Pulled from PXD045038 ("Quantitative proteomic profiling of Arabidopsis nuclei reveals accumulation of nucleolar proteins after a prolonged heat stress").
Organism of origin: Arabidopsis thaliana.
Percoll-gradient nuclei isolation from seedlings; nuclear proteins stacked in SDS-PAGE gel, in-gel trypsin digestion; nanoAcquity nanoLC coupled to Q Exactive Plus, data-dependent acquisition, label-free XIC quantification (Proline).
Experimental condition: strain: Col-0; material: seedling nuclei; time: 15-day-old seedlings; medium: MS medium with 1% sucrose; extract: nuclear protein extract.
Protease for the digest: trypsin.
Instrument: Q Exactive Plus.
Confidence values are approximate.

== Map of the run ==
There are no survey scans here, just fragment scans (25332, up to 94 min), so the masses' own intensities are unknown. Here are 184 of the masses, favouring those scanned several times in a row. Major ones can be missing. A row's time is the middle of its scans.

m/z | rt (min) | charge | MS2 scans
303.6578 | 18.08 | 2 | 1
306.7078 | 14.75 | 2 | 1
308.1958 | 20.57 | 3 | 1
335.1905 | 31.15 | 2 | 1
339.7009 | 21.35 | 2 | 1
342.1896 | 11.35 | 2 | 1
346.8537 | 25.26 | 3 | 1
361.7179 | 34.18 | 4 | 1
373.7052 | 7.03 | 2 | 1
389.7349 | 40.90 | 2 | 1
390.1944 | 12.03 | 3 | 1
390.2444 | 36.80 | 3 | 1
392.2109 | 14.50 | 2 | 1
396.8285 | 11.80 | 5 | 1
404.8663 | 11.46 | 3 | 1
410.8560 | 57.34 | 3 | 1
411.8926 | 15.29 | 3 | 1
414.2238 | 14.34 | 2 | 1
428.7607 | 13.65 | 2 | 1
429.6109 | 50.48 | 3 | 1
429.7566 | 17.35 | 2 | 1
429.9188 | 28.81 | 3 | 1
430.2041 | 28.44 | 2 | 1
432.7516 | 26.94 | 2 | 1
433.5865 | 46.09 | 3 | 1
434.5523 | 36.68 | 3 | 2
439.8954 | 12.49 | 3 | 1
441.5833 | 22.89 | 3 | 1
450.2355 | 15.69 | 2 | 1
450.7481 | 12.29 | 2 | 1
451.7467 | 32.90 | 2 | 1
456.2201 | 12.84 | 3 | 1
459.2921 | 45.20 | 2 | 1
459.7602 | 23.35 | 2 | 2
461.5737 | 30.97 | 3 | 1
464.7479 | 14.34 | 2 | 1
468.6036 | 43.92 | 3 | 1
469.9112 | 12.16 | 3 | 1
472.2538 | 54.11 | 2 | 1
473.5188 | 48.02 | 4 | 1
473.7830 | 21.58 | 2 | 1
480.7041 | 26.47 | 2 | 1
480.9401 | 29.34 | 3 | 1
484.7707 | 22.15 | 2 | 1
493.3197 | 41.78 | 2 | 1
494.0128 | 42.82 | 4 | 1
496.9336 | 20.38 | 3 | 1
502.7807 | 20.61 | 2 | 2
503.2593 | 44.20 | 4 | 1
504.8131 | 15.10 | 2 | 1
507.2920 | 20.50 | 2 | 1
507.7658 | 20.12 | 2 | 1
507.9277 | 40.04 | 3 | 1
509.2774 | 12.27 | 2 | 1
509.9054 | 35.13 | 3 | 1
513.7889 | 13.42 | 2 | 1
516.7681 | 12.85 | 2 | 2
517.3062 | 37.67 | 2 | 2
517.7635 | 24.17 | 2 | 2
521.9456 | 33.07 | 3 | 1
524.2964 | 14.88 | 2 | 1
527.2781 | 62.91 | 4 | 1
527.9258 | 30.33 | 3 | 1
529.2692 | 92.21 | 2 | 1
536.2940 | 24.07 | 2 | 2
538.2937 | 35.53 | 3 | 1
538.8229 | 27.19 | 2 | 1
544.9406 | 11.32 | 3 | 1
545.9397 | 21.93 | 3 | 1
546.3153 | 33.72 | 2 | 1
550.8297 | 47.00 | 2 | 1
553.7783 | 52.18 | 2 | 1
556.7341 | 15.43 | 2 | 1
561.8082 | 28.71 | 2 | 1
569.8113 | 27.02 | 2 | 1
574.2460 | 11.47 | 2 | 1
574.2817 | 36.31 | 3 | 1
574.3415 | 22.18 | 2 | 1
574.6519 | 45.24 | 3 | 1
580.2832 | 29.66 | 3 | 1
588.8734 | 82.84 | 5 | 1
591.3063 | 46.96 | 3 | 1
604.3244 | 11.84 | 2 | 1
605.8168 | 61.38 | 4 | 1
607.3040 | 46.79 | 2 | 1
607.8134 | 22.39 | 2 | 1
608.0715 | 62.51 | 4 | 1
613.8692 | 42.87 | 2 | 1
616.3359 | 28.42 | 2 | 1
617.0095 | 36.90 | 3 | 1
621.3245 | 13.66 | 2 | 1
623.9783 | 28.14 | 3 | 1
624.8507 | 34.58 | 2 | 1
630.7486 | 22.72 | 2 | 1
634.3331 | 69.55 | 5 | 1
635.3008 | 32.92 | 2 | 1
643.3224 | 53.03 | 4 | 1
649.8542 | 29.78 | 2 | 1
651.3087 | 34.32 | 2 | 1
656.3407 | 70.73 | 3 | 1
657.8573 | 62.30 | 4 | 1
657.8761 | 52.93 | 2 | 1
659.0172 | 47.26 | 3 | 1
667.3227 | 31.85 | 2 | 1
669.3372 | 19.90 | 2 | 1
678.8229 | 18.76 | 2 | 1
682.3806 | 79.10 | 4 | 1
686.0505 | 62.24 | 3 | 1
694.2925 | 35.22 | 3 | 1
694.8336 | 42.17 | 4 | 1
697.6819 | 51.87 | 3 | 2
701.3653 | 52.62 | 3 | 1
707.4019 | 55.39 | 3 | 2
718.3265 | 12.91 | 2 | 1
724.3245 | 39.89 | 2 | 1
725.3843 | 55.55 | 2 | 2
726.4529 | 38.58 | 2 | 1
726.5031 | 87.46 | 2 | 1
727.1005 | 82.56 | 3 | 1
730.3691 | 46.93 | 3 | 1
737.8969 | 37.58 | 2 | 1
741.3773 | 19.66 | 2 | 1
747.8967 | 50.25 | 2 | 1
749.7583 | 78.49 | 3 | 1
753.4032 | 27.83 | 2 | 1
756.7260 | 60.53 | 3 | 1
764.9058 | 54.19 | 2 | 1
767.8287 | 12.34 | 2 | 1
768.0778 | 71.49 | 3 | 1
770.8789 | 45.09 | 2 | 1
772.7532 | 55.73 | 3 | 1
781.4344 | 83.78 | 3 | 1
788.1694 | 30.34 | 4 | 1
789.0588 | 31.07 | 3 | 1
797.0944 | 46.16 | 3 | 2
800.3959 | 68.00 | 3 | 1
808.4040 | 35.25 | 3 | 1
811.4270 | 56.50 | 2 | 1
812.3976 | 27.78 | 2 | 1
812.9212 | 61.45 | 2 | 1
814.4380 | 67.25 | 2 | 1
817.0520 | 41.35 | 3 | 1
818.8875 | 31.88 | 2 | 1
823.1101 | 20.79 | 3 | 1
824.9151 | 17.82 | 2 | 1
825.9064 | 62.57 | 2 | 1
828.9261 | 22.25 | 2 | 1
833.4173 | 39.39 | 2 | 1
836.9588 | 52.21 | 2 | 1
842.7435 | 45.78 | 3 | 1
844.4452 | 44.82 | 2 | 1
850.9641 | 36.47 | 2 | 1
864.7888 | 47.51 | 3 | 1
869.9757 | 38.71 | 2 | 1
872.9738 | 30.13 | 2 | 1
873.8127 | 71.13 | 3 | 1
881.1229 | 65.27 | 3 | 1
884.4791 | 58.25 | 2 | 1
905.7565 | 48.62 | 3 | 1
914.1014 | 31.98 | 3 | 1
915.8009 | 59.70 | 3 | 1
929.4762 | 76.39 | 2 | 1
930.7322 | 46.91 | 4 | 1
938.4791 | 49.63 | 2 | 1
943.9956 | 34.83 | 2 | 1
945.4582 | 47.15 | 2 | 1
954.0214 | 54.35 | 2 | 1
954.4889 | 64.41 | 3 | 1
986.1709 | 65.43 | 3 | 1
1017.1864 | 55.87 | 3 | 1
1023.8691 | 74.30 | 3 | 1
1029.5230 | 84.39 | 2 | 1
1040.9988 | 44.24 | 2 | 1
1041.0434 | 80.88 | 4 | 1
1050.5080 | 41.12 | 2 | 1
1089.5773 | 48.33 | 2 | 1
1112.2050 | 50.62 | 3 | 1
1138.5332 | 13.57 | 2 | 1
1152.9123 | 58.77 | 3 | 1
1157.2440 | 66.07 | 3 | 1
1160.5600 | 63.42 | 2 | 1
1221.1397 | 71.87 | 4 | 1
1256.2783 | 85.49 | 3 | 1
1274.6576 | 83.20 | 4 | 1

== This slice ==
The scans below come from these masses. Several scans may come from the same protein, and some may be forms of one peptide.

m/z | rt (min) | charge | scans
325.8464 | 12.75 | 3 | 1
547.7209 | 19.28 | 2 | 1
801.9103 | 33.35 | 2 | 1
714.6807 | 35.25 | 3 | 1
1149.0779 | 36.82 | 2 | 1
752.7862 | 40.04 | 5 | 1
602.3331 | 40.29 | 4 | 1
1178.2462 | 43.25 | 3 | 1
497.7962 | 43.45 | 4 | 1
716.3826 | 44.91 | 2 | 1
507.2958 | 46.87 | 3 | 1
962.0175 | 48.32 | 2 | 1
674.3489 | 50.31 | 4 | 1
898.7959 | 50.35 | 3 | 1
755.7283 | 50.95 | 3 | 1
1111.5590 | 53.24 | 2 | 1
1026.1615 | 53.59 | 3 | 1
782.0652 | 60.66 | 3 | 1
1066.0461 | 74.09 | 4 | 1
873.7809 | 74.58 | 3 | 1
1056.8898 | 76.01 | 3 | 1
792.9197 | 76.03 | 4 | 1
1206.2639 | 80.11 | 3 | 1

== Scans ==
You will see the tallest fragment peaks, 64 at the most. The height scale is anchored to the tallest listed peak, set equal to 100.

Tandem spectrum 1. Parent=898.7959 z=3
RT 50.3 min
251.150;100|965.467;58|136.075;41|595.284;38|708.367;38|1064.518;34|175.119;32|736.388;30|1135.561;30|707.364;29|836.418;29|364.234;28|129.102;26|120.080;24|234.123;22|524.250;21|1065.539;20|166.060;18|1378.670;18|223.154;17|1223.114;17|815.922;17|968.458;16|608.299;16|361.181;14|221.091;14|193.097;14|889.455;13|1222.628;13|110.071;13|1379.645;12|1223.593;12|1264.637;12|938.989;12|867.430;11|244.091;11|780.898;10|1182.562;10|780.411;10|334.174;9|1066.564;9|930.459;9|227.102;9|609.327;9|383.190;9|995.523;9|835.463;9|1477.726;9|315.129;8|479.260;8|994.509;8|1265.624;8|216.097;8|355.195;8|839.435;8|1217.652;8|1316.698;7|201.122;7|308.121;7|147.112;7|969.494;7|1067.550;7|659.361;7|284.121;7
Assigned peaks:
y1 +R: 175.119
y3 +AD: 361.181
y4 +Y: 524.250
y5 +A: 595.284
y6 +I: 708.367
y7 +Q: 836.418
y8 +E: 965.467
y9 +V: 1064.518
y10 +A: 1135.561
y11 +E: 1264.637
y12 +N: 1378.670
y13 +V: 1477.726
y17^2: 930.459
y18^2 +K: 994.509
y22^2: 1222.628
b2 +LH: 251.150
b3 +L: 364.234
b4 +D: 479.260
b5 +E: 608.299
b6 +V: 707.364
b7 +K: 835.463
b11: 1217.652
b11^2: 609.327
b12 +V: 1316.698
b14^2 +NE: 780.411
b15^2 +A: 815.922
a2: 223.154
int. NE-28: 216.097
int. PE: 227.102
int. NE: 244.091
int. PEG: 284.121
int. NEA: 315.129
int. KPE: 355.195
int. PEGV: 383.190
immonium H: 110.071
immonium Y: 136.075
Peptide call: LHLDEVKPEGVVNEAVEQIAYADR (prob. 99%)
Protein: CobW C-terminal domain-containing protein (At1g80480, A0A654ESB2)

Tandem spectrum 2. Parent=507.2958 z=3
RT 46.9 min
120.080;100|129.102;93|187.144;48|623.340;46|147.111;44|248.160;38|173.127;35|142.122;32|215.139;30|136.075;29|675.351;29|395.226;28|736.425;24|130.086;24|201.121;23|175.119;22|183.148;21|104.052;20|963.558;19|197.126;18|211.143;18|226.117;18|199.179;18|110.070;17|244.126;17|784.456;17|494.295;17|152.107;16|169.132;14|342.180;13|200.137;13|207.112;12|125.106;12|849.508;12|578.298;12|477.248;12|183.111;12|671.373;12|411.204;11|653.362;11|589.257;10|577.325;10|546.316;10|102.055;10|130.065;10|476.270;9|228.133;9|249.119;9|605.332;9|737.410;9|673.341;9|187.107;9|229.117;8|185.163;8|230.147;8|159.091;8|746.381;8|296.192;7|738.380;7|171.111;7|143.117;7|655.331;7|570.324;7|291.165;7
Assigned peaks:
y1 +K: 147.111
y2 +T: 248.160
y3 +F: 395.226
y4 +V: 494.295
y5 +E: 623.340
y6 +I: 736.425
y7 +L: 849.508
y8 +N: 963.558
b2 +LT: 215.139
b6: 671.373
b7 +L: 784.456
y1-18: 129.102
y1-17: 130.086
y2-18: 230.147
y5-18: 605.332
b2-18: 197.126
b3-18: 296.192
a2: 187.144
int. NL-28: 200.137
int. NL: 228.133
int. EV: 229.117
immonium E: 102.055
immonium F: 120.080
Peptide call: LTVDKNLIEVFTK (prob. 99%)
Protein: ATPase 11, plasma membrane-type (AHA11, Q9LV11)
Likely also present: ISMPIMVAPTAMQK/3 at m/z 506.60, with b2 201.121, y4 477.248, y5 578.298, b6 673.341, y6 675.351, y7 746.381

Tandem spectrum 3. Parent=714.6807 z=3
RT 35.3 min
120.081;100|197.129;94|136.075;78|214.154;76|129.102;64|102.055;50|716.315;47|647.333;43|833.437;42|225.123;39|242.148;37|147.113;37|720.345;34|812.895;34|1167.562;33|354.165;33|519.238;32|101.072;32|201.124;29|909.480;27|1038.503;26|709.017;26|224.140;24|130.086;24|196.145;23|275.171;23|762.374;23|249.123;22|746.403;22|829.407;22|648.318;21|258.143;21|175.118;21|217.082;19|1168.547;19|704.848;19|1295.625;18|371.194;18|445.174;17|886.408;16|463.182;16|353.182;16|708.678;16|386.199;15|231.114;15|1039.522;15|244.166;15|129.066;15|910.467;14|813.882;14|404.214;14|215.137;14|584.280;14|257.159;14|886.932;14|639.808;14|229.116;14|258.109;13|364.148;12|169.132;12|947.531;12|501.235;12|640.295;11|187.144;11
Assigned peaks:
y1 +K: 147.113
y2 +Q: 275.171
y3 +E: 404.214
y4 +D: 519.238
y5 +K: 647.333
y6 +V: 746.403
y7 +Y: 909.480
y8 +E: 1038.503
y9 +E: 1167.562
y9^2: 584.280
y10 +Q: 1295.625
y10^2: 648.318
y11^2 +I: 704.848
y12^2 +D: 762.374
y13^2 +T: 812.895
y14^2 +F: 886.408
b2 +QL: 242.148
b3 +E: 371.194
y1-18: 129.102
y1-17: 130.086
y2-18: 257.159
y2-17: 258.143
y3-18: 386.199
y10-17^2: 639.808
b2-18: 224.140
b2-17: 225.123
b3-18: 353.182
b3-17: 354.165
b4-17: 501.235
b6-18: 716.315
b7-18: 829.407
a1: 101.072
a2: 214.154
parent-18^3: 708.678
parent-17^3: 709.017
int. DI-28: 201.124
int. TD: 217.082
int. DI: 229.116
int. FT-18: 231.114
int. FT: 249.123
int. QE: 258.109
int. FTD: 364.148
immonium E: 102.055
immonium F: 120.081
immonium Y: 136.075
Peptide call: QLEFTDIQEEYVKDEQK (prob. 99%)
Protein: 26S proteasome regulatory subunit 6B homolog (RPT3, Q9SEI4)

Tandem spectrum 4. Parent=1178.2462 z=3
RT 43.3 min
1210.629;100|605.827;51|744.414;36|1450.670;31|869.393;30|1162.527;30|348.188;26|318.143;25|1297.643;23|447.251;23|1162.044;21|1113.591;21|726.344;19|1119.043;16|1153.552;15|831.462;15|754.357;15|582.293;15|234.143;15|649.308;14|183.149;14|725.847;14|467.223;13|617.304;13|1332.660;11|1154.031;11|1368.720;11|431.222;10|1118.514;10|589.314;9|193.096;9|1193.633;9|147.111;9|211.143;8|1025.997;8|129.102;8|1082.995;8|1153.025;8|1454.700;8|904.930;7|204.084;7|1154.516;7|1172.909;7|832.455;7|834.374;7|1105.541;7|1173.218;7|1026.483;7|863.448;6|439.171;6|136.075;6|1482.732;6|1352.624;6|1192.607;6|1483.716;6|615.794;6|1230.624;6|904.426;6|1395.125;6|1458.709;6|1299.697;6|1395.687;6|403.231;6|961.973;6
Assigned peaks:
y1 +K: 147.111
y2 +S: 234.143
y3 +N: 348.188
y4 +V: 447.251
y7 +PSI: 744.414
y8 +S: 831.462
y11 +PNA: 1113.591
y12 +P: 1210.629
y12^2: 605.827
y13 +S: 1297.643
y14 +A: 1368.720
y15 +N: 1482.732
y25^2: 1332.660
y27^2 +HD: 1458.709
b3 +GYP: 318.143
b4 +I: 431.222
b5 +W: 617.304
b6 +H: 754.357
b7 +D: 869.393
b12: 1450.670
b12^2: 725.847
b15^2 +PFL: 904.426
b17^2 +NE: 1025.997
b18^2 +N: 1082.995
b19^2 +A: 1118.514
b20^2 +S: 1162.044
b25^2: 1395.125
y1-18: 129.102
y12-18: 1192.607
y12-17: 1193.633
b20-18^2: 1153.025
b20-17^2: 1153.552
a2: 193.096
a4: 403.231
int. PI-28: 183.149
int. PI: 211.143
int. WHD: 439.171
int. PPNAS: 467.223
int. PNRVD: 582.293
int. PIWHD: 649.308
immonium Y: 136.075
b12^2+i: 726.344
b15^2+i: 904.930
Peptide call: GYPIWHDPNRVDPFLNENASPPNASPSIVNSK (prob. 99%)
Protein: Glycerate dehydrogenase HPR, peroxisomal (HPR, Q9C9W5)

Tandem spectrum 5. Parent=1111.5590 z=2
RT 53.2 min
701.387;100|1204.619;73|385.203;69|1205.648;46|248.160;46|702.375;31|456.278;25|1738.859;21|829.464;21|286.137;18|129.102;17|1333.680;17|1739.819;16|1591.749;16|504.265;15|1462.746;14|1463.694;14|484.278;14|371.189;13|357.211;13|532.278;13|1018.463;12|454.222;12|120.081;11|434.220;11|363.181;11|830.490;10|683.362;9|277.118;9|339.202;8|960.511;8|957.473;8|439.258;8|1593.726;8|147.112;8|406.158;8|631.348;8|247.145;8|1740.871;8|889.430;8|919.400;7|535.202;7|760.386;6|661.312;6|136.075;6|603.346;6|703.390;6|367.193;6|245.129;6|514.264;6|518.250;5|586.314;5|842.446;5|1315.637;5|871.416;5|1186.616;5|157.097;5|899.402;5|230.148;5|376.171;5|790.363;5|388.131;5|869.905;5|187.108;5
Assigned peaks:
y1 +K: 147.112
y2 +T: 248.160
y3 +D: 363.181
y4 +A: 434.220
y7 +PGL: 701.387
y8 +K: 829.464
y9 +M: 960.511
y11 +PF: 1204.619
y12 +E: 1333.680
y13 +E: 1462.746
y14 +E: 1591.749
y15 +F: 1738.859
y15^2: 869.905
b2 +VG: 157.097
b4 +LD: 385.203
b5 +V: 484.278
b6 +F: 631.348
b7 +E: 760.386
b8 +E: 889.430
b9 +E: 1018.463
y2-18: 230.148
y6-18: 586.314
y7-18: 683.362
y11-18: 1186.616
b4-18: 367.193
b8-18: 871.416
a2: 129.102
a4: 357.211
a5: 456.278
a6: 603.346
int. PF: 245.129
int. VF: 247.145
int. FE: 277.118
int. GLD: 286.137
int. PGLA: 339.202
int. EEE: 388.131
int. FEE: 406.158
int. FEEE: 535.202
immonium F: 120.081
Peptide call: VGLDVFEEEPFMKPGLADTK (prob. 99%)
Protein: Glycerate dehydrogenase HPR, peroxisomal (HPR, Q9C9W5)

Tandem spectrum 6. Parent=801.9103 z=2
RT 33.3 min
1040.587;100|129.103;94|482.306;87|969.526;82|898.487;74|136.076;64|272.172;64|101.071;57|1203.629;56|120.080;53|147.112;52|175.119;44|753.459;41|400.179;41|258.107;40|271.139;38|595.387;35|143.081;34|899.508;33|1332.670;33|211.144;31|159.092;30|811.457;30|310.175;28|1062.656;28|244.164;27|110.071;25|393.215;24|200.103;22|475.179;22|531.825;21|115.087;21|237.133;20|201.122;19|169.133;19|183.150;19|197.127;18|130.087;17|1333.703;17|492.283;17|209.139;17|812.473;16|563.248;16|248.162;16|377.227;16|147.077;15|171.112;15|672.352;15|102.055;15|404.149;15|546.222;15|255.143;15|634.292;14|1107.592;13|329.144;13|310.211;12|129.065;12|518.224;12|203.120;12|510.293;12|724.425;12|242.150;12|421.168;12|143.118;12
Assigned peaks:
y1 +R: 175.119
y2 +P: 272.172
y4 +PI: 482.306
y5 +L: 595.387
y6 +E: 724.425
y7 +S: 811.457
y8 +S: 898.487
y9 +A: 969.526
y10 +A: 1040.587
y11 +Y: 1203.629
y12 +E: 1332.670
b2 +AA: 143.081
b3 +Q: 271.139
b4 +E: 400.179
b5 +Y: 563.248
b6 +A: 634.292
y2-17: 255.143
b5-17: 546.222
a2: 115.087
int. LP-28: 183.150
int. AQ: 200.103
int. LP: 211.144
int. QE: 258.107
int. AQE: 329.144
int. QEY: 421.168
immonium Q: 101.071
immonium E: 102.055
immonium Y: 136.076
Peptide call: AAQEYAASSELPIPR (prob. 99%)
Protein: 1-acyl-sn-glycerol-3-phosphate acyltransferase 2 (LPAT2, Q8LG50)

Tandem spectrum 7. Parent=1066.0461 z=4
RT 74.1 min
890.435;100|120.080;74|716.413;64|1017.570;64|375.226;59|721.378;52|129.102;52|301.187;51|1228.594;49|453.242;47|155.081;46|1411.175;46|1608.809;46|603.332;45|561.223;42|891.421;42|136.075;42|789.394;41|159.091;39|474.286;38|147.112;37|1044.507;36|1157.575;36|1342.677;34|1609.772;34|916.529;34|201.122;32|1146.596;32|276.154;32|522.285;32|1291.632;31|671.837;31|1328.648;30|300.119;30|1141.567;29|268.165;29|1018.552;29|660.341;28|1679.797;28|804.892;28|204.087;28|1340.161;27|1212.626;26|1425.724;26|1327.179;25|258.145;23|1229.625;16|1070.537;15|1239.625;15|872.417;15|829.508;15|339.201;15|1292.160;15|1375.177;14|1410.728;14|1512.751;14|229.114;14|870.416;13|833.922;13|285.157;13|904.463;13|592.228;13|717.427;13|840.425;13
Assigned peaks:
y1 +K: 147.112
y2 +E: 276.154
y3 +V: 375.226
y4 +V: 474.286
y5 +E: 603.332
y6 +I: 716.413
y7 +L: 829.508
y8 +S: 916.529
y9 +T: 1017.570
y14: 1608.809
y14^2: 804.892
y15 +A: 1679.797
y15^2: 840.425
y22^2: 1239.625
y25^2 +ATV: 1375.177
y26^2 +A: 1410.728
b5: 660.341
b6 +E: 789.394
b7 +T: 890.435
b9 +PG: 1044.507
b10 +L: 1157.575
b12 +AN: 1342.677
b12^2: 671.837
b13^2 +V: 721.378
b14 +A: 1512.751
b24^2: 1291.632
b25^2 +A: 1327.179
y1-18: 129.102
y2-18: 258.145
b7-18: 872.417
b16-18^2: 833.922
int. PG: 155.081
int. TV: 201.122
int. PGL: 268.165
int. PSD: 300.119
int. PGLA: 339.201
int. PGLAN: 453.242
immonium F: 120.080
immonium Y: 136.075
Peptide call: FRQDIETPGLANVAATVMNLHGFVAPSDYETSLIEVVEK (prob. 99%)
Protein: Probable 2,3-bisphosphoglycerate-independent phosphoglycerate mutase 2 (PGM2, Q9M9K1)

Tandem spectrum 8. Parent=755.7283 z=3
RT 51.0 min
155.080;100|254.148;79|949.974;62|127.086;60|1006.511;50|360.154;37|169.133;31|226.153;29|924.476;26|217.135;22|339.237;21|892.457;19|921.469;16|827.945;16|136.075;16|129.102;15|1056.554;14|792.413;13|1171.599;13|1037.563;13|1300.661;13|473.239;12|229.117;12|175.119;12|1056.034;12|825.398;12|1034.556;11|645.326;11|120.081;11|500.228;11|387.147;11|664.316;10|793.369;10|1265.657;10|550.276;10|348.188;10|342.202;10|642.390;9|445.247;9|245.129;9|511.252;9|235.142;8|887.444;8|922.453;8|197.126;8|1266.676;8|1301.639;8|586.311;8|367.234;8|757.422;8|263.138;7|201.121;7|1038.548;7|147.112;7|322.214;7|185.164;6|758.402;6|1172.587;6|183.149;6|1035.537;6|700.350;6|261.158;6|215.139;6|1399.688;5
Assigned peaks:
y1 +R: 175.119
y4 +PMF: 550.276
y5 +N: 664.316
y6 +E: 793.369
y7 +K: 921.469
y8 +L: 1034.556
y9 +H: 1171.599
y9^2: 586.311
y10 +E: 1300.661
y11 +V: 1399.688
y11^2: 700.350
y13^2 +AL: 792.413
y14^2 +A: 827.945
y15^2 +E: 892.457
y16^2 +D: 949.974
y17^2 +I: 1006.511
y18^2 +V: 1056.034
b2 +GP: 155.080
b3 +V: 254.148
b4 +I: 367.234
a2: 127.086
a3: 226.153
a4: 339.237
int. PV-28: 169.133
int. PV: 197.126
int. ID-28: 201.121
int. ID: 229.117
int. LVE: 342.202
int. DEAA: 387.147
immonium F: 120.081
Peptide call: GPVIDEAALVEHLKENPMFR (prob. 99%)
Protein: Glycerate dehydrogenase HPR, peroxisomal (HPR, Q9C9W5)

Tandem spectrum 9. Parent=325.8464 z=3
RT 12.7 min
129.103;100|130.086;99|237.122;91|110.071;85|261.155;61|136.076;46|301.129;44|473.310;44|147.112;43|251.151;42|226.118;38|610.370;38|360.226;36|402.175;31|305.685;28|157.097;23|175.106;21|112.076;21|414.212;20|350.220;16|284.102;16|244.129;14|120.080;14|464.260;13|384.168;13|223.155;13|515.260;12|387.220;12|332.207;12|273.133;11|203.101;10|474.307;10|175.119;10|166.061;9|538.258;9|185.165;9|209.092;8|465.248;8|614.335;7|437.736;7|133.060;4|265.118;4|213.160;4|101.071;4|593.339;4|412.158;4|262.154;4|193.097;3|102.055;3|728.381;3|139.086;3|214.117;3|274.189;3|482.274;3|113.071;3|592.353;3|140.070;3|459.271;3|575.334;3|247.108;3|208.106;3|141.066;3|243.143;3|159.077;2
Assigned peaks:
y1 +K: 147.112
y2 +N: 261.155
y3 +V: 360.226
y4 +L: 473.310
y5 +H: 610.370
y5^2: 305.685
y6^2 +Y: 387.220
y7^2 +T: 437.736
b2 +TT: 203.101
y1-18: 129.103
y1-17: 130.086
y2-18: 243.143
y2-17: 244.129
y5-17: 593.339
a2: 175.106
int. LV-28: 185.165
int. LV: 213.160
int. VN: 214.117
int. HL-28: 223.155
int. TY-28: 237.122
int. TY-18: 247.108
int. HL: 251.151
int. TY: 265.118
int. YH-28: 273.133
int. YH: 301.129
int. TYH-18: 384.168
int. TYH: 402.175
int. YHL: 414.212
int. HLVN: 464.260
int. TYHL: 515.260
immonium H: 110.071
immonium Y: 136.076
Peptide call: TTYHLVNK (prob. 99%)
Protein: Glycerate dehydrogenase HPR, peroxisomal (HPR, Q9C9W5)

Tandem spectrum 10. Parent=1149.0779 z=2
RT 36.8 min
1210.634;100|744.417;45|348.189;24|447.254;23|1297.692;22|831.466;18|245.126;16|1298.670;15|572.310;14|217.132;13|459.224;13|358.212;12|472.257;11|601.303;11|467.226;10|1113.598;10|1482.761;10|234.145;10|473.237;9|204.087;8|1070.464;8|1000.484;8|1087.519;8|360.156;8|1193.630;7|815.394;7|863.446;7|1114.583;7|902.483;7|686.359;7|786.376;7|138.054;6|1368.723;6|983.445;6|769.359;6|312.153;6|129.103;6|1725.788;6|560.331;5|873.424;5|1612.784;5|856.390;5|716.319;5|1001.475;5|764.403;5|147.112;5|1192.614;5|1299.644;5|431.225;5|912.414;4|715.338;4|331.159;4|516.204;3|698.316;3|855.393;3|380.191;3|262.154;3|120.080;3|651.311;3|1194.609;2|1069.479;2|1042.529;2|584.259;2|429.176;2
Relative to scan 4, the neutral mass is about 1235.58 Da lighter. The peaks in common include that scan's y3, y4, y7, y8, y11, y12, y14 and y15.
Assigned peaks:
y1 +K: 147.112
y2 +S: 234.145
y3 +N: 348.189
y4 +V: 447.254
y5 +I: 560.331
y7 +PS: 744.417
y8 +S: 831.466
y9 +A: 902.483
y11 +PN: 1113.598
y12 +P: 1210.634
y13 +S: 1297.692
y14 +A: 1368.723
y15 +N: 1482.761
b3 +VDP: 312.153
b4 +F: 459.224
b5 +L: 572.310
b6 +N: 686.359
b7 +E: 815.394
b9 +NA: 1000.484
b10 +S: 1087.519
y1-18: 129.103
y3-17: 331.159
y12-18: 1192.614
y12-17: 1193.630
b8-17: 912.414
b9-17: 983.445
b10-18: 1069.479
b10-17: 1070.464
int. PFL: 358.212
int. DPF: 360.156
int. PPNA: 380.191
int. NENA: 429.176
int. PPNAS: 467.226
int. PFLN: 472.257
int. DPFL: 473.237
int. PFLNE: 601.303
int. PFLNEN: 715.338
immonium F: 120.080
Peptide call: VDPFLNENASPPNASPSIVNSK (prob. 99%)
Protein: Glycerate dehydrogenase HPR, peroxisomal (HPR, Q9C9W5)

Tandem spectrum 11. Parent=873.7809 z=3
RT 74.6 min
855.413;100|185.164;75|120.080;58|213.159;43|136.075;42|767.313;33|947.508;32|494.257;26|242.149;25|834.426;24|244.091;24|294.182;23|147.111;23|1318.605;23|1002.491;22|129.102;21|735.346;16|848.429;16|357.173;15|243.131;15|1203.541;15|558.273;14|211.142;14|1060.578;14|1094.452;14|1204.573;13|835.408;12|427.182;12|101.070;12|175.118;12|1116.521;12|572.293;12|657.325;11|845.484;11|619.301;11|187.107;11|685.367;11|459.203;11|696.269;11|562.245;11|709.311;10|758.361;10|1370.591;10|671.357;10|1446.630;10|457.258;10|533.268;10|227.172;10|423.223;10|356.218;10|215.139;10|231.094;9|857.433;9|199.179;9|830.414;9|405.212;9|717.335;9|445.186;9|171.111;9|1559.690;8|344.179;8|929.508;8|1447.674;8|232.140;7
Assigned peaks:
y1 +K: 147.111
y2 +F: 294.182
y3 +E: 423.223
y4 +A: 494.257
y5 +Y: 657.325
y6 +T: 758.361
y7 +P: 855.413
y8 +F: 1002.491
y9 +N: 1116.521
y11 +DS: 1318.605
y12 +Q: 1446.630
b2 +LV: 213.159
b7: 834.426
b8 +L: 947.508
b9 +I: 1060.578
y1-18: 129.102
y3-18: 405.212
b8-18: 929.508
a2: 185.164
int. LI-28: 199.179
int. TL: 215.139
int. LI: 227.172
int. IQ: 242.149
int. LE: 243.131
int. QD: 244.091
int. TLE: 344.179
int. LEL: 356.218
int. IQD: 357.173
int. PTYAE: 562.245
immonium Q: 101.070
immonium F: 120.080
immonium Y: 136.075
Peptide call: LVYDTLELIIQDSNFPTYAEFK (prob. 99%)
Protein: Heme oxygenase 1, chloroplastic (HO1, O48782)

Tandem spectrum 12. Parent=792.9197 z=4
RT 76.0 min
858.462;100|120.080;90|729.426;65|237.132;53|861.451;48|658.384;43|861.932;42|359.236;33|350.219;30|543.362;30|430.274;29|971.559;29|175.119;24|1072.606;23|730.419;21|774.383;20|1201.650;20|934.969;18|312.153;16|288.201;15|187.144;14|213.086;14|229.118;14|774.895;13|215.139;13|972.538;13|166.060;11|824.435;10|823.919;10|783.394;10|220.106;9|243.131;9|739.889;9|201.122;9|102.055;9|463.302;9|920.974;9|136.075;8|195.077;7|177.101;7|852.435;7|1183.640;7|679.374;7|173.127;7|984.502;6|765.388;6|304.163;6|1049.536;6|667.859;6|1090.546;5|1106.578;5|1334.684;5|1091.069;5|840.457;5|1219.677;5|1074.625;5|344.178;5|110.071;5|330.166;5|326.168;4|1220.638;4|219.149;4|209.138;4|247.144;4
Assigned peaks:
y1 +R: 175.119
y2 +L: 288.201
y3 +A: 359.236
y4 +A: 430.274
y5 +L: 543.362
y6 +D: 658.384
y7 +A: 729.426
y8 +E: 858.462
y9 +L: 971.559
y10 +T: 1072.606
y11 +E: 1201.650
b2 +VH: 237.132
b3 +I: 350.219
b4 +L: 463.302
b6 +TD: 679.374
b10: 1106.578
b11 +L: 1219.677
b12 +D: 1334.684
b12^2: 667.859
b14^2 +GS: 739.889
b15^2 +S: 783.394
b17^2 +VG: 861.451
b18^2 +F: 934.969
b19^2 +V: 984.502
b23^2: 1220.638
y8-18: 840.457
y11-18: 1183.640
b15-18^2: 774.383
b15-17^2: 774.895
b16-18^2: 823.919
b16-17^2: 824.435
b17-18^2: 852.435
b21-18^2: 1090.546
a2: 209.138
int. LT-28: 187.144
int. LD-28: 201.122
int. LT: 215.139
int. FV-28: 219.149
int. LD: 229.118
int. FV: 247.144
int. VGF: 304.163
int. LTD-18: 312.153
int. ETL-18: 326.168
int. LTD: 330.166
int. ETL: 344.178
immonium E: 102.055
immonium H: 110.071
immonium F: 120.080
Peptide call: VHILTDGRDVLDGSSVGFVETLEADLAALR (prob. 99%)
Protein: Probable 2,3-bisphosphoglycerate-independent phosphoglycerate mutase 2 (PGM2, Q9M9K1)

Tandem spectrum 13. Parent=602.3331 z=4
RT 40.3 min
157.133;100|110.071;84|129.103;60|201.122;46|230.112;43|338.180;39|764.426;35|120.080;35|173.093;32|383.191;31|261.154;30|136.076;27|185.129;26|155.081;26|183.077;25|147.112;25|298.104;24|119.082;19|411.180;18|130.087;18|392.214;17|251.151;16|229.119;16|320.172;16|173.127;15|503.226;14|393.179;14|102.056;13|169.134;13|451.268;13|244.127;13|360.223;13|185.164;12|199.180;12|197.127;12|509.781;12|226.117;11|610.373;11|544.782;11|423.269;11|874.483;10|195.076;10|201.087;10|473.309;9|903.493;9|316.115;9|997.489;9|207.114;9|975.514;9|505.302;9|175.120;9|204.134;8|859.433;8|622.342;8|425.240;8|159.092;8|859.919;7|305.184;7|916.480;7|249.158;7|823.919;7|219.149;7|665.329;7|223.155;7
Against scan 9, this peptide measures about 1430.79 Da heavier. Recurring here: that scan's y1, y2, y3, y4 and y5.
Assigned peaks:
y1 +K: 147.112
y2 +N: 261.154
y3 +V: 360.223
y4 +L: 473.309
y5 +H: 610.373
y7 +TY: 874.483
y8 +T: 975.514
y13^2: 764.426
y16^3 +SLH: 622.342
b2 +EA: 201.087
b3 +D: 316.115
y1-18: 129.103
y1-17: 130.087
y2-17: 244.127
b2-18: 183.077
b3-18: 298.104
b4-18: 411.180
a1: 102.056
a2: 173.093
int. SLH-18: 320.172
int. SLH: 338.180
int. PVLD: 425.240
int. ISLH: 451.268
int. TTYH: 503.226
immonium H: 110.071
immonium Y: 136.076
Peptide call: EADLISLHPVLDKTTYHLVNK (prob. 99%)
Protein: Glycerate dehydrogenase HPR, peroxisomal (HPR, Q9C9W5)

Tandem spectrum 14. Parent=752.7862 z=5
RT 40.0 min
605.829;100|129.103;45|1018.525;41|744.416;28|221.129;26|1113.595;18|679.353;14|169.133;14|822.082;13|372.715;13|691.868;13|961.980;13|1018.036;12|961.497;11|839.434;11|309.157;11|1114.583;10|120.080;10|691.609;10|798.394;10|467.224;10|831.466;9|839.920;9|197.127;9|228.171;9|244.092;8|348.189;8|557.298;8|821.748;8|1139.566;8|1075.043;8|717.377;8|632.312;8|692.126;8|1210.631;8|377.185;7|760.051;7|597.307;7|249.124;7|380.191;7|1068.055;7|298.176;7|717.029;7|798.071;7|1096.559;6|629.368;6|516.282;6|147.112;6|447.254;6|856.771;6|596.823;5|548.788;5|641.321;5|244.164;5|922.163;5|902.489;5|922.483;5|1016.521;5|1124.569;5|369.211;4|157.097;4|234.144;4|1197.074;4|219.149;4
Compared with scan 4, the neutral mass is about 227.18 Da heavier. Recurring here: scan 4's y2, y3, y4, y7, y8, y11, y12 and y12^2. Shifted by that mass, divided by the ion's charge: that scan's b7 to 1096.559 (b9 here), b12^2 to 839.434 (b14^2 here), b15^2 to 1018.036 (b17^2 here), b17^2 to 1139.566 (b19^2 here).
Assigned peaks:
y1 +K: 147.112
y2 +S: 234.144
y3 +N: 348.189
y4 +V: 447.254
y7 +PSI: 744.416
y7^2: 372.715
y8 +S: 831.466
y9 +A: 902.489
y10 +N: 1016.521
y11 +P: 1113.595
y11^2: 557.298
y12 +P: 1210.631
y12^2: 605.829
b2 +VK: 228.171
b9: 1096.559
b9^2: 548.788
b10^2 +P: 597.307
b14^2: 839.434
b16^2 +PF: 961.497
b16^3: 641.321
b17^2 +L: 1018.036
b18^2 +N: 1075.043
b18^3: 717.029
b19^2 +E: 1139.566
b19^3: 760.051
b20^3 +N: 798.071
b21^3 +A: 821.748
y1-18: 129.103
y6-18: 629.368
y12-18^2: 596.823
int. NE: 244.092
int. PSI: 298.176
int. PPN: 309.157
int. PPNA: 380.191
int. PPNAS: 467.224
int. PNRVDP: 679.353
immonium F: 120.080
b21^3+i: 822.082
Peptide call: VKGYPIWHDPNRVDPFLNENASPPNASPSIVNSK (prob. 99%)
Protein: Glycerate dehydrogenase HPR, peroxisomal (HPR, Q9C9W5)

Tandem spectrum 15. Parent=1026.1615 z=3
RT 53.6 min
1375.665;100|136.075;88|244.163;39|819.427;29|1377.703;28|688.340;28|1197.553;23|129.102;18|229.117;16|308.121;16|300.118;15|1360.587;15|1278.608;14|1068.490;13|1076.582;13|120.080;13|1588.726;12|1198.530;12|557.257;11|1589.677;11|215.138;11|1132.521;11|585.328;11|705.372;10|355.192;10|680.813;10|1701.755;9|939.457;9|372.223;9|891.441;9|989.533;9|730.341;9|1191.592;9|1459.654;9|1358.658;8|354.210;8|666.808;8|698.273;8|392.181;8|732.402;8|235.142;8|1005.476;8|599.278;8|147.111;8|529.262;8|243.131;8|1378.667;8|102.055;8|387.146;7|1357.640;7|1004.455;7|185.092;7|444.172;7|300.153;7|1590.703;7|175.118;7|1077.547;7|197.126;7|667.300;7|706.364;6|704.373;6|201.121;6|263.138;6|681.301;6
Assigned peaks:
y1 +K: 147.111
y2 +P: 244.163
y3 +Q: 372.223
y5 +NV: 585.328
y6 +F: 732.402
y7 +S: 819.427
y9 +GI: 989.533
y10 +S: 1076.582
y11 +D: 1191.592
y12 +S: 1278.608
y13 +P: 1375.665
y13^2: 688.340
b3 +SGY: 308.121
b6 +FNE: 698.273
b8 +KL: 939.457
b9 +E: 1068.490
b10 +E: 1197.553
b10^2: 599.278
b11 +Y: 1360.587
b11^2: 680.813
b12 +V: 1459.654
b12^2: 730.341
b13 +E: 1588.726
b14 +I: 1701.755
y1-18: 129.102
y3-18: 354.210
y3-17: 355.192
y13-18: 1357.640
y13-17: 1358.658
int. PS: 185.092
int. IS: 201.121
int. LE-28: 215.138
int. VE: 229.117
int. YV-28: 235.142
int. LE: 243.131
int. YV: 263.138
int. PSD: 300.118
int. PSDS: 387.146
int. EYV: 392.181
int. PSDSG: 444.172
immonium E: 102.055
immonium F: 120.080
immonium Y: 136.075
Peptide call: SGYFNEKLEEYVEIPSDSGISFNVQPK (prob. 99%)
Protein: Probable 2,3-bisphosphoglycerate-independent phosphoglycerate mutase 2 (PGM2, Q9M9K1) (or a close relative)

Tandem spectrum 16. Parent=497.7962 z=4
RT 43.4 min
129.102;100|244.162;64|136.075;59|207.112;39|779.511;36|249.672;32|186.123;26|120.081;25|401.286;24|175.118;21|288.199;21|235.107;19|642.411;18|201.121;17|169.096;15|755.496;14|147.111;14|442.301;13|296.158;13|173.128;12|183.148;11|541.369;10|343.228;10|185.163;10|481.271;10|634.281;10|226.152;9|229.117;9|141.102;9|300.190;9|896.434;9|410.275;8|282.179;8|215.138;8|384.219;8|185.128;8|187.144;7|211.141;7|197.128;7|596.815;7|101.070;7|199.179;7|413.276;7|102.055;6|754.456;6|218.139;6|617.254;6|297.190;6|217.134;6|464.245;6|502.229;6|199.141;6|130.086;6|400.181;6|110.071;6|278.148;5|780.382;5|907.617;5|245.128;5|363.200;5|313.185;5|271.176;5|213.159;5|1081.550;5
Assigned peaks:
y1 +R: 175.118
y2 +L: 288.199
y3 +I: 401.286
y4^2 +P: 249.672
y7 +PAL: 779.511
y8 +K: 907.617
y13^2: 754.456
b2 +GK: 186.123
b5 +PPT: 481.271
b7^2 +PF: 363.200
b10 +EQV: 1081.550
y2-17: 271.176
b2-17: 169.096
b5-17: 464.245
b11-17^2: 596.815
int. PPT-18: 278.148
int. PAL: 282.179
int. PPT: 296.158
int. KPA: 297.190
int. KPAL: 410.275
int. PFEQ: 502.229
immonium Q: 101.070
immonium E: 102.055
immonium F: 120.081
Peptide call: GKPPTPFEQVKPALPILR (prob. 99%)
Protein: Importin subunit alpha-4 (IMPA4, O80480)
Likely also present: AYVENGVLTVVVPK/3 at m/z 496.62, with y1 147.111, b2 235.107, y2 244.162, y4 442.301, y5 541.369, b6 634.281, y6 642.411, y7 755.496

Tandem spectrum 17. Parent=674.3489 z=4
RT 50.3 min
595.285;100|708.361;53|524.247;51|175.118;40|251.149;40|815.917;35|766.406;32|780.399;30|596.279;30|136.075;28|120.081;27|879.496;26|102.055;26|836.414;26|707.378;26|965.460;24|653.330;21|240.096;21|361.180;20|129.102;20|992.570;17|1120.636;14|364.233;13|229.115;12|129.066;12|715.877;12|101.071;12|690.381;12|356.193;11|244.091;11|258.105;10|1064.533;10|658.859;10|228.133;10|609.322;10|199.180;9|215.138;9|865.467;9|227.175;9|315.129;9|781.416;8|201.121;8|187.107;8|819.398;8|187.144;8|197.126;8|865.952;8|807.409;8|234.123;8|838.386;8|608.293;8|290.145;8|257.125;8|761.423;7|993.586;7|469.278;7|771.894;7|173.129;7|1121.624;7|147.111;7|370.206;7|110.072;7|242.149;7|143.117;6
Same neutral mass as scan 1, in a different charge state and at about the same time. The peaks in common include scan 1's y1, y3, y4, y5, y6, y7, y8 and y9.
Assigned peaks:
y1 +R: 175.118
y2 +D: 290.145
y3 +A: 361.180
y4 +Y: 524.247
y5 +A: 595.285
y6 +I: 708.361
y7 +Q: 836.414
y8 +E: 965.460
y9 +V: 1064.533
b2 +LH: 251.149
b3 +L: 364.233
b5 +DE: 608.293
b6 +V: 707.378
b11^2: 609.322
b12^2 +V: 658.859
b13^2 +N: 715.877
b14^2 +E: 780.399
b15^2 +A: 815.917
b16^2 +V: 865.467
y7-17: 819.398
b14-17^2: 771.894
b15-17^2: 807.409
int. LD-28: 201.121
int. LD: 229.115
int. EQ-18: 240.096
int. QI: 242.149
int. NE: 244.091
int. EQ: 258.105
int. NEA: 315.129
int. GVVN: 370.206
immonium Q: 101.071
immonium E: 102.055
immonium H: 110.072
immonium Y: 136.075
Peptide call: LHLDEVKPEGVVNEAVEQIAYADR (prob. 99%)
Protein: CobW C-terminal domain-containing protein (At1g80480, A0A654ESB2)

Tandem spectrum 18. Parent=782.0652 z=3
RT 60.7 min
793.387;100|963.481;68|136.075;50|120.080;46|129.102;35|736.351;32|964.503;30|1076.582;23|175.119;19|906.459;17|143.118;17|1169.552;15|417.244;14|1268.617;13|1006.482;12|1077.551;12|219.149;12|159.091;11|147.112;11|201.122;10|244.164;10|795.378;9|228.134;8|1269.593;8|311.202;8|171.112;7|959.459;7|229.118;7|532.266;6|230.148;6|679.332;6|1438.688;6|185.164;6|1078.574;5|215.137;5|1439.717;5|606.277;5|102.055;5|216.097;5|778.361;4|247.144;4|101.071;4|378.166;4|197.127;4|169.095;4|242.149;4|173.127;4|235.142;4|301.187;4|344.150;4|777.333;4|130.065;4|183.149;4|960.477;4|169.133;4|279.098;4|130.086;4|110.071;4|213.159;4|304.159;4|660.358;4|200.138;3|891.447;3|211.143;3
Assigned peaks:
y1 +R: 175.119
y2 +E: 304.159
y3 +L: 417.244
y4 +D: 532.266
y5 +F: 679.332
y6 +G: 736.351
y7 +G: 793.387
y8 +I: 906.459
y9 +G: 963.481
y10 +L: 1076.582
b2 +TK: 230.148
b7: 778.361
b8 +L: 891.447
b9 +D: 1006.482
b10 +Y: 1169.552
b11 +V: 1268.617
b13 +LG: 1438.688
int. LG-28: 143.118
int. LG: 171.112
int. VL-28: 185.164
int. DL-28: 201.122
int. VL: 213.159
int. GIG: 228.134
int. DL: 229.118
int. DYV: 378.166
immonium E: 102.055
immonium F: 120.080
immonium Y: 136.075
Peptide call: TKYGNVDLDYVLGIGGFDLER (prob. 99%)
Protein: CobW C-terminal domain-containing protein (At1g80480, A0A654ESB2)

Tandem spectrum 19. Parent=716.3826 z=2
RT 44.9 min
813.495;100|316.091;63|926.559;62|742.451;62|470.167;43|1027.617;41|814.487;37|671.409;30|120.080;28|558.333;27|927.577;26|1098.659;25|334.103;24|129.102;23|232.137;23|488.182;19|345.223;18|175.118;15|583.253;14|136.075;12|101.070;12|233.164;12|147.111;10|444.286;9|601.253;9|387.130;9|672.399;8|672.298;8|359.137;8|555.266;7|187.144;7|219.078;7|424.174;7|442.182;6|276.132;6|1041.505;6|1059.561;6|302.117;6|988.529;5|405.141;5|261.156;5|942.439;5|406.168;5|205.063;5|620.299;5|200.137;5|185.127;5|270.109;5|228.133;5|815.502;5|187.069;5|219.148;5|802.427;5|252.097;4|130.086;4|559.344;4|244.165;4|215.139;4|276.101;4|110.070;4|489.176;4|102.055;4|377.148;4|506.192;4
Assigned peaks:
y1 +R: 175.118
y2 +G: 232.137
y3 +L: 345.223
y4 +V: 444.286
y5 +N: 558.333
y6 +L: 671.409
y7 +A: 742.451
y8 +A: 813.495
y9 +L: 926.559
y10 +T: 1027.617
y11 +A: 1098.659
b2 +EG: 187.069
b3 +M[+15.9949]: 334.103
b4 +A: 405.141
b5 +T: 506.192
b3-18: 316.091
b4-18: 387.130
b5-18: 488.182
b6-18: 601.253
b7-18: 672.298
a1: 102.055
a4: 377.148
int. LA: 185.127
int. TL-28: 187.144
int. LN-28: 200.137
int. GM[+15.9949]: 205.063
int. TL: 215.139
int. M[+15.9949]A: 219.078
int. LN: 228.133
int. GM[+15.9949]A: 276.101
Peptide call: EGM[+15.9949]ATLAALNVLGR (prob. 99%)
Protein: Glycerate dehydrogenase HPR, peroxisomal (HPR, Q9C9W5)

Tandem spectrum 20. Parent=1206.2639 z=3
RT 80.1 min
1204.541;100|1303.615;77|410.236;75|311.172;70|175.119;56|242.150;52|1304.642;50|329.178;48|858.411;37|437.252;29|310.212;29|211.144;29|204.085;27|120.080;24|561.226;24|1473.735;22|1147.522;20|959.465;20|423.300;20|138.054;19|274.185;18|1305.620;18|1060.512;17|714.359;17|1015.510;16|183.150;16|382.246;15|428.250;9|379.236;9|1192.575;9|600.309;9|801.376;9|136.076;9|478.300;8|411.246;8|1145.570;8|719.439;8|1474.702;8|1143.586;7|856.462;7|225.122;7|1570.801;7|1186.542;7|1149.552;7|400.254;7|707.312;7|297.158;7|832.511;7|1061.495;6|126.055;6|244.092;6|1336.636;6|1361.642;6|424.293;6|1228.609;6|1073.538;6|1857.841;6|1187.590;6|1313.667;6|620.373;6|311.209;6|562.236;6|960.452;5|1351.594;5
Assigned peaks:
y1 +R: 175.119
y2 +V: 274.185
y3 +Y: 437.252
y4 +Y: 600.309
y5 +N: 714.359
y6 +S: 801.376
y7 +G: 858.411
y8 +T: 959.465
y9 +T: 1060.512
y10 +S: 1147.522
y11 +G: 1204.541
y12 +V: 1303.615
y14 +GI: 1473.735
b2 +IQ: 242.150
b3 +S: 329.178
b4 +V: 428.250
y11-18: 1186.542
b2-17: 225.122
b3-18: 311.172
b4-18: 410.236
b6-18: 620.373
b7-18: 719.439
a4: 400.254
int. PL-28: 183.150
int. PL: 211.144
int. DQ: 244.092
int. VPL: 310.212
int. PLVI: 423.300
immonium F: 120.080
immonium Y: 136.076
Peptide call: IQSVPLVIGQFMEMVDQNNGIVGSTTGSNYYVR (prob. 99%)
Protein: 26S proteasome regulatory subunit 6B homolog (RPT3, Q9SEI4)

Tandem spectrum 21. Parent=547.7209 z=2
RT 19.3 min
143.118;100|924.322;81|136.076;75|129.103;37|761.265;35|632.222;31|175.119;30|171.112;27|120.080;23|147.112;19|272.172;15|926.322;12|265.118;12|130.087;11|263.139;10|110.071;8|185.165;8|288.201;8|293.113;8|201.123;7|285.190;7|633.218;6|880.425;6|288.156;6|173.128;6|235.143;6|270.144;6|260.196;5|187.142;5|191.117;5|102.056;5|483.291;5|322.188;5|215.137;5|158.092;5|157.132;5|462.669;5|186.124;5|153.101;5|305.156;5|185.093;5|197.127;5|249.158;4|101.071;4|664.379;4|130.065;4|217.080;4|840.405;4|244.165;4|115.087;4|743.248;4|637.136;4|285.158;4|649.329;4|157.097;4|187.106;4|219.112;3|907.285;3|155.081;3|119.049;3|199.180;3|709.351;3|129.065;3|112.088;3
Assigned peaks: none made
Peptide call: no confident match

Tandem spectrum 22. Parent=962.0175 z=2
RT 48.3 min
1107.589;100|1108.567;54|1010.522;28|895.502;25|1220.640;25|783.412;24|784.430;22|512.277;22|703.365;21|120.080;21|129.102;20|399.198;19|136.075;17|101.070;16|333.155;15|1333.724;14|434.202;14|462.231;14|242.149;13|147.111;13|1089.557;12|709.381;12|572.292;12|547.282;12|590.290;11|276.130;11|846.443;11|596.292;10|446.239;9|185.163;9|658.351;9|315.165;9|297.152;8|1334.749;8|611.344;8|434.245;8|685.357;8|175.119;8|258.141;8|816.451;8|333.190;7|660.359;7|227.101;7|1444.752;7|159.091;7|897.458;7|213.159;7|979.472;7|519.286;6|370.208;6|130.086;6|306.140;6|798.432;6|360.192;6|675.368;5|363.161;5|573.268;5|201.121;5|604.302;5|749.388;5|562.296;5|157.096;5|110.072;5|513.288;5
Assigned peaks:
y1 +R: 175.119
y6: 703.365
y7 +L: 816.451
b5: 590.290
b10: 1220.640
b11 +L: 1333.724
y6-18: 685.357
y7-18: 798.432
y12-17: 1444.752
b5-18: 572.292
b5-17: 573.268
b9-18: 1089.557
b11-18^2: 658.351
a5: 562.296
immonium Q: 101.070
immonium F: 120.080
Peptide call: KAM[+15.9949]DKQLEFLLGQTER (prob. 50%); or RHRDGLLMQIEEALNK (prob. 5%); or other (prob. 45%)
The fragments do not clearly separate these candidates.
Protein: Protein PHOTOPERIOD-INDEPENDENT EARLY FLOWERING 1 (PIE1, Q7X9V2), if the peptide is right

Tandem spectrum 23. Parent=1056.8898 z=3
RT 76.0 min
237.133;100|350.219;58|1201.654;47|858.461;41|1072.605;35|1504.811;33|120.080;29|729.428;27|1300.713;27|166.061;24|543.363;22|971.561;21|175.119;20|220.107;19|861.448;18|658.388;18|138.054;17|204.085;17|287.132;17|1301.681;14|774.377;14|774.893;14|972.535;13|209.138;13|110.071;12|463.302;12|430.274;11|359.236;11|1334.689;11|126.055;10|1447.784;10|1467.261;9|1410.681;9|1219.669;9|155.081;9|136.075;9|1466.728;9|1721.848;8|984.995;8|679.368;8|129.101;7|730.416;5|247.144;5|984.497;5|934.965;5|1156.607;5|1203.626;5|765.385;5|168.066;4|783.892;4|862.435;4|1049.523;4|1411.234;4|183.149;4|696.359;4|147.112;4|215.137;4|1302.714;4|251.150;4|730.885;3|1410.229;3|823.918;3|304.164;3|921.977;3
Same neutral mass as scan 12, in a different charge state and at about the same time. Recurring here: that scan's y4, y5, y6, y7, y8, y9, y10 and y11.
Assigned peaks:
y1 +R: 175.119
y3 +AL: 359.236
y4 +A: 430.274
y5 +L: 543.363
y6 +D: 658.388
y7 +A: 729.428
y8 +E: 858.461
y9 +L: 971.561
y10 +T: 1072.605
y11 +E: 1201.654
y12 +V: 1300.713
y13 +F: 1447.784
y14 +G: 1504.811
y27^2: 1410.229
b2 +VH: 237.133
b3 +I: 350.219
b4 +L: 463.302
b6 +TD: 679.368
b11: 1219.669
b12 +D: 1334.689
b13^2 +G: 696.359
b17: 1721.848
b17^2: 861.448
b18^2 +F: 934.965
b19^2 +V: 984.497
b14-18^2: 730.885
b15-17^2: 774.893
b16-18^2: 823.918
a2: 209.138
int. LT: 215.137
int. FV: 247.144
int. HI: 251.150
int. VGF: 304.164
immonium H: 110.071
immonium F: 120.080
b19^2+i: 984.995
Peptide call: VHILTDGRDVLDGSSVGFVETLEADLAALR (prob. 99%)
Protein: Probable 2,3-bisphosphoglycerate-independent phosphoglycerate mutase 2 (PGM2, Q9M9K1)

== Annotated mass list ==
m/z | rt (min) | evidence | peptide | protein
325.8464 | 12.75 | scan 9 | TTYHLVNK | HPR
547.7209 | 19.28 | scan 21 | no label | -
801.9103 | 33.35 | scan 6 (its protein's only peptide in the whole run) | AAQEYAASSELPIPR | LPAT2 (rests on one peptide)
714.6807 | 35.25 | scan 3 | QLEFTDIQEEYVKDEQK | RPT3
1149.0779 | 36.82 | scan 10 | VDPFLNENASPPNASPSIVNSK | HPR
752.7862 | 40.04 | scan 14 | VKGYPIWHDPNRVDPFLNENASPPNASPSIVNSK | HPR
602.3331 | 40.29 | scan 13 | EADLISLHPVLDKTTYHLVNK | HPR
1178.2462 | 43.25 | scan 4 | GYPIWHDPNRVDPFLNENASPPNASPSIVNSK | HPR
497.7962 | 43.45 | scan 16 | GKPPTPFEQVKPALPILR | IMPA4
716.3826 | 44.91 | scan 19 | EGM[+15.9949]ATLAALNVLGR | HPR
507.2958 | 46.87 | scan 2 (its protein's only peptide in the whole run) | LTVDKNLIEVFTK | AHA11 (rests on one peptide)
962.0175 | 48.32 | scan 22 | KAM[+15.9949]DKQLEFLLGQTER (uncertain) | PIE1, if the peptide is right
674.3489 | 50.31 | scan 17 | LHLDEVKPEGVVNEAVEQIAYADR | CobW C-terminal domain-containing protein (A0A654ESB2)
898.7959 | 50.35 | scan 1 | LHLDEVKPEGVVNEAVEQIAYADR | CobW C-terminal domain-containing protein (A0A654ESB2)
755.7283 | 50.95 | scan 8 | GPVIDEAALVEHLKENPMFR | HPR
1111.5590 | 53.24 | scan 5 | VGLDVFEEEPFMKPGLADTK | HPR
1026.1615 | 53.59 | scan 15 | SGYFNEKLEEYVEIPSDSGISFNVQPK | PGM2 (or a close relative)
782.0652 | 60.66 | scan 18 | TKYGNVDLDYVLGIGGFDLER | CobW C-terminal domain-containing protein (A0A654ESB2)
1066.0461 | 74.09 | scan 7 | FRQDIETPGLANVAATVMNLHGFVAPSDYETSLIEVVEK | PGM2
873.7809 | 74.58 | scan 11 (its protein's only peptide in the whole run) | LVYDTLELIIQDSNFPTYAEFK | HO1 (rests on one peptide)
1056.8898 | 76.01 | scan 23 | VHILTDGRDVLDGSSVGFVETLEADLAALR | PGM2
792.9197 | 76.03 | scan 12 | VHILTDGRDVLDGSSVGFVETLEADLAALR | PGM2
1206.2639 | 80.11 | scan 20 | IQSVPLVIGQFMEMVDQNNGIVGSTTGSNYYVR | RPT3

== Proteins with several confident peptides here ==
- Scans 1, 17 and 18: 2 peptides of CobW C-terminal domain-containing protein (At1g80480, A0A654ESB2). These scans cover residues 222-245 and 278-298 of its 444 residues.
- Scans 3 and 20: 2 peptides of 26S proteasome regulatory subunit 6B homolog (RPT3, Q9SEI4). These scans cover residues 40-56 and 72-104 of its 408 residues.
- Scans 4, 5, 8, 9, 10, 13, 14 and 19: 8 peptides of Glycerate dehydrogenase HPR, peroxisomal (HPR, Q9C9W5). These scans cover residues 236-256, 274-313 and 330-377 of its 386 residues.
- Scans 7, 12, 15 and 23: 3 peptides of Probable 2,3-bisphosphoglycerate-independent phosphoglycerate mutase 2 (PGM2, Q9M9K1). These scans cover residues 164-193, 375-401 and 522-560 of its 560 residues. 1 of the peptides could also come from a close relative.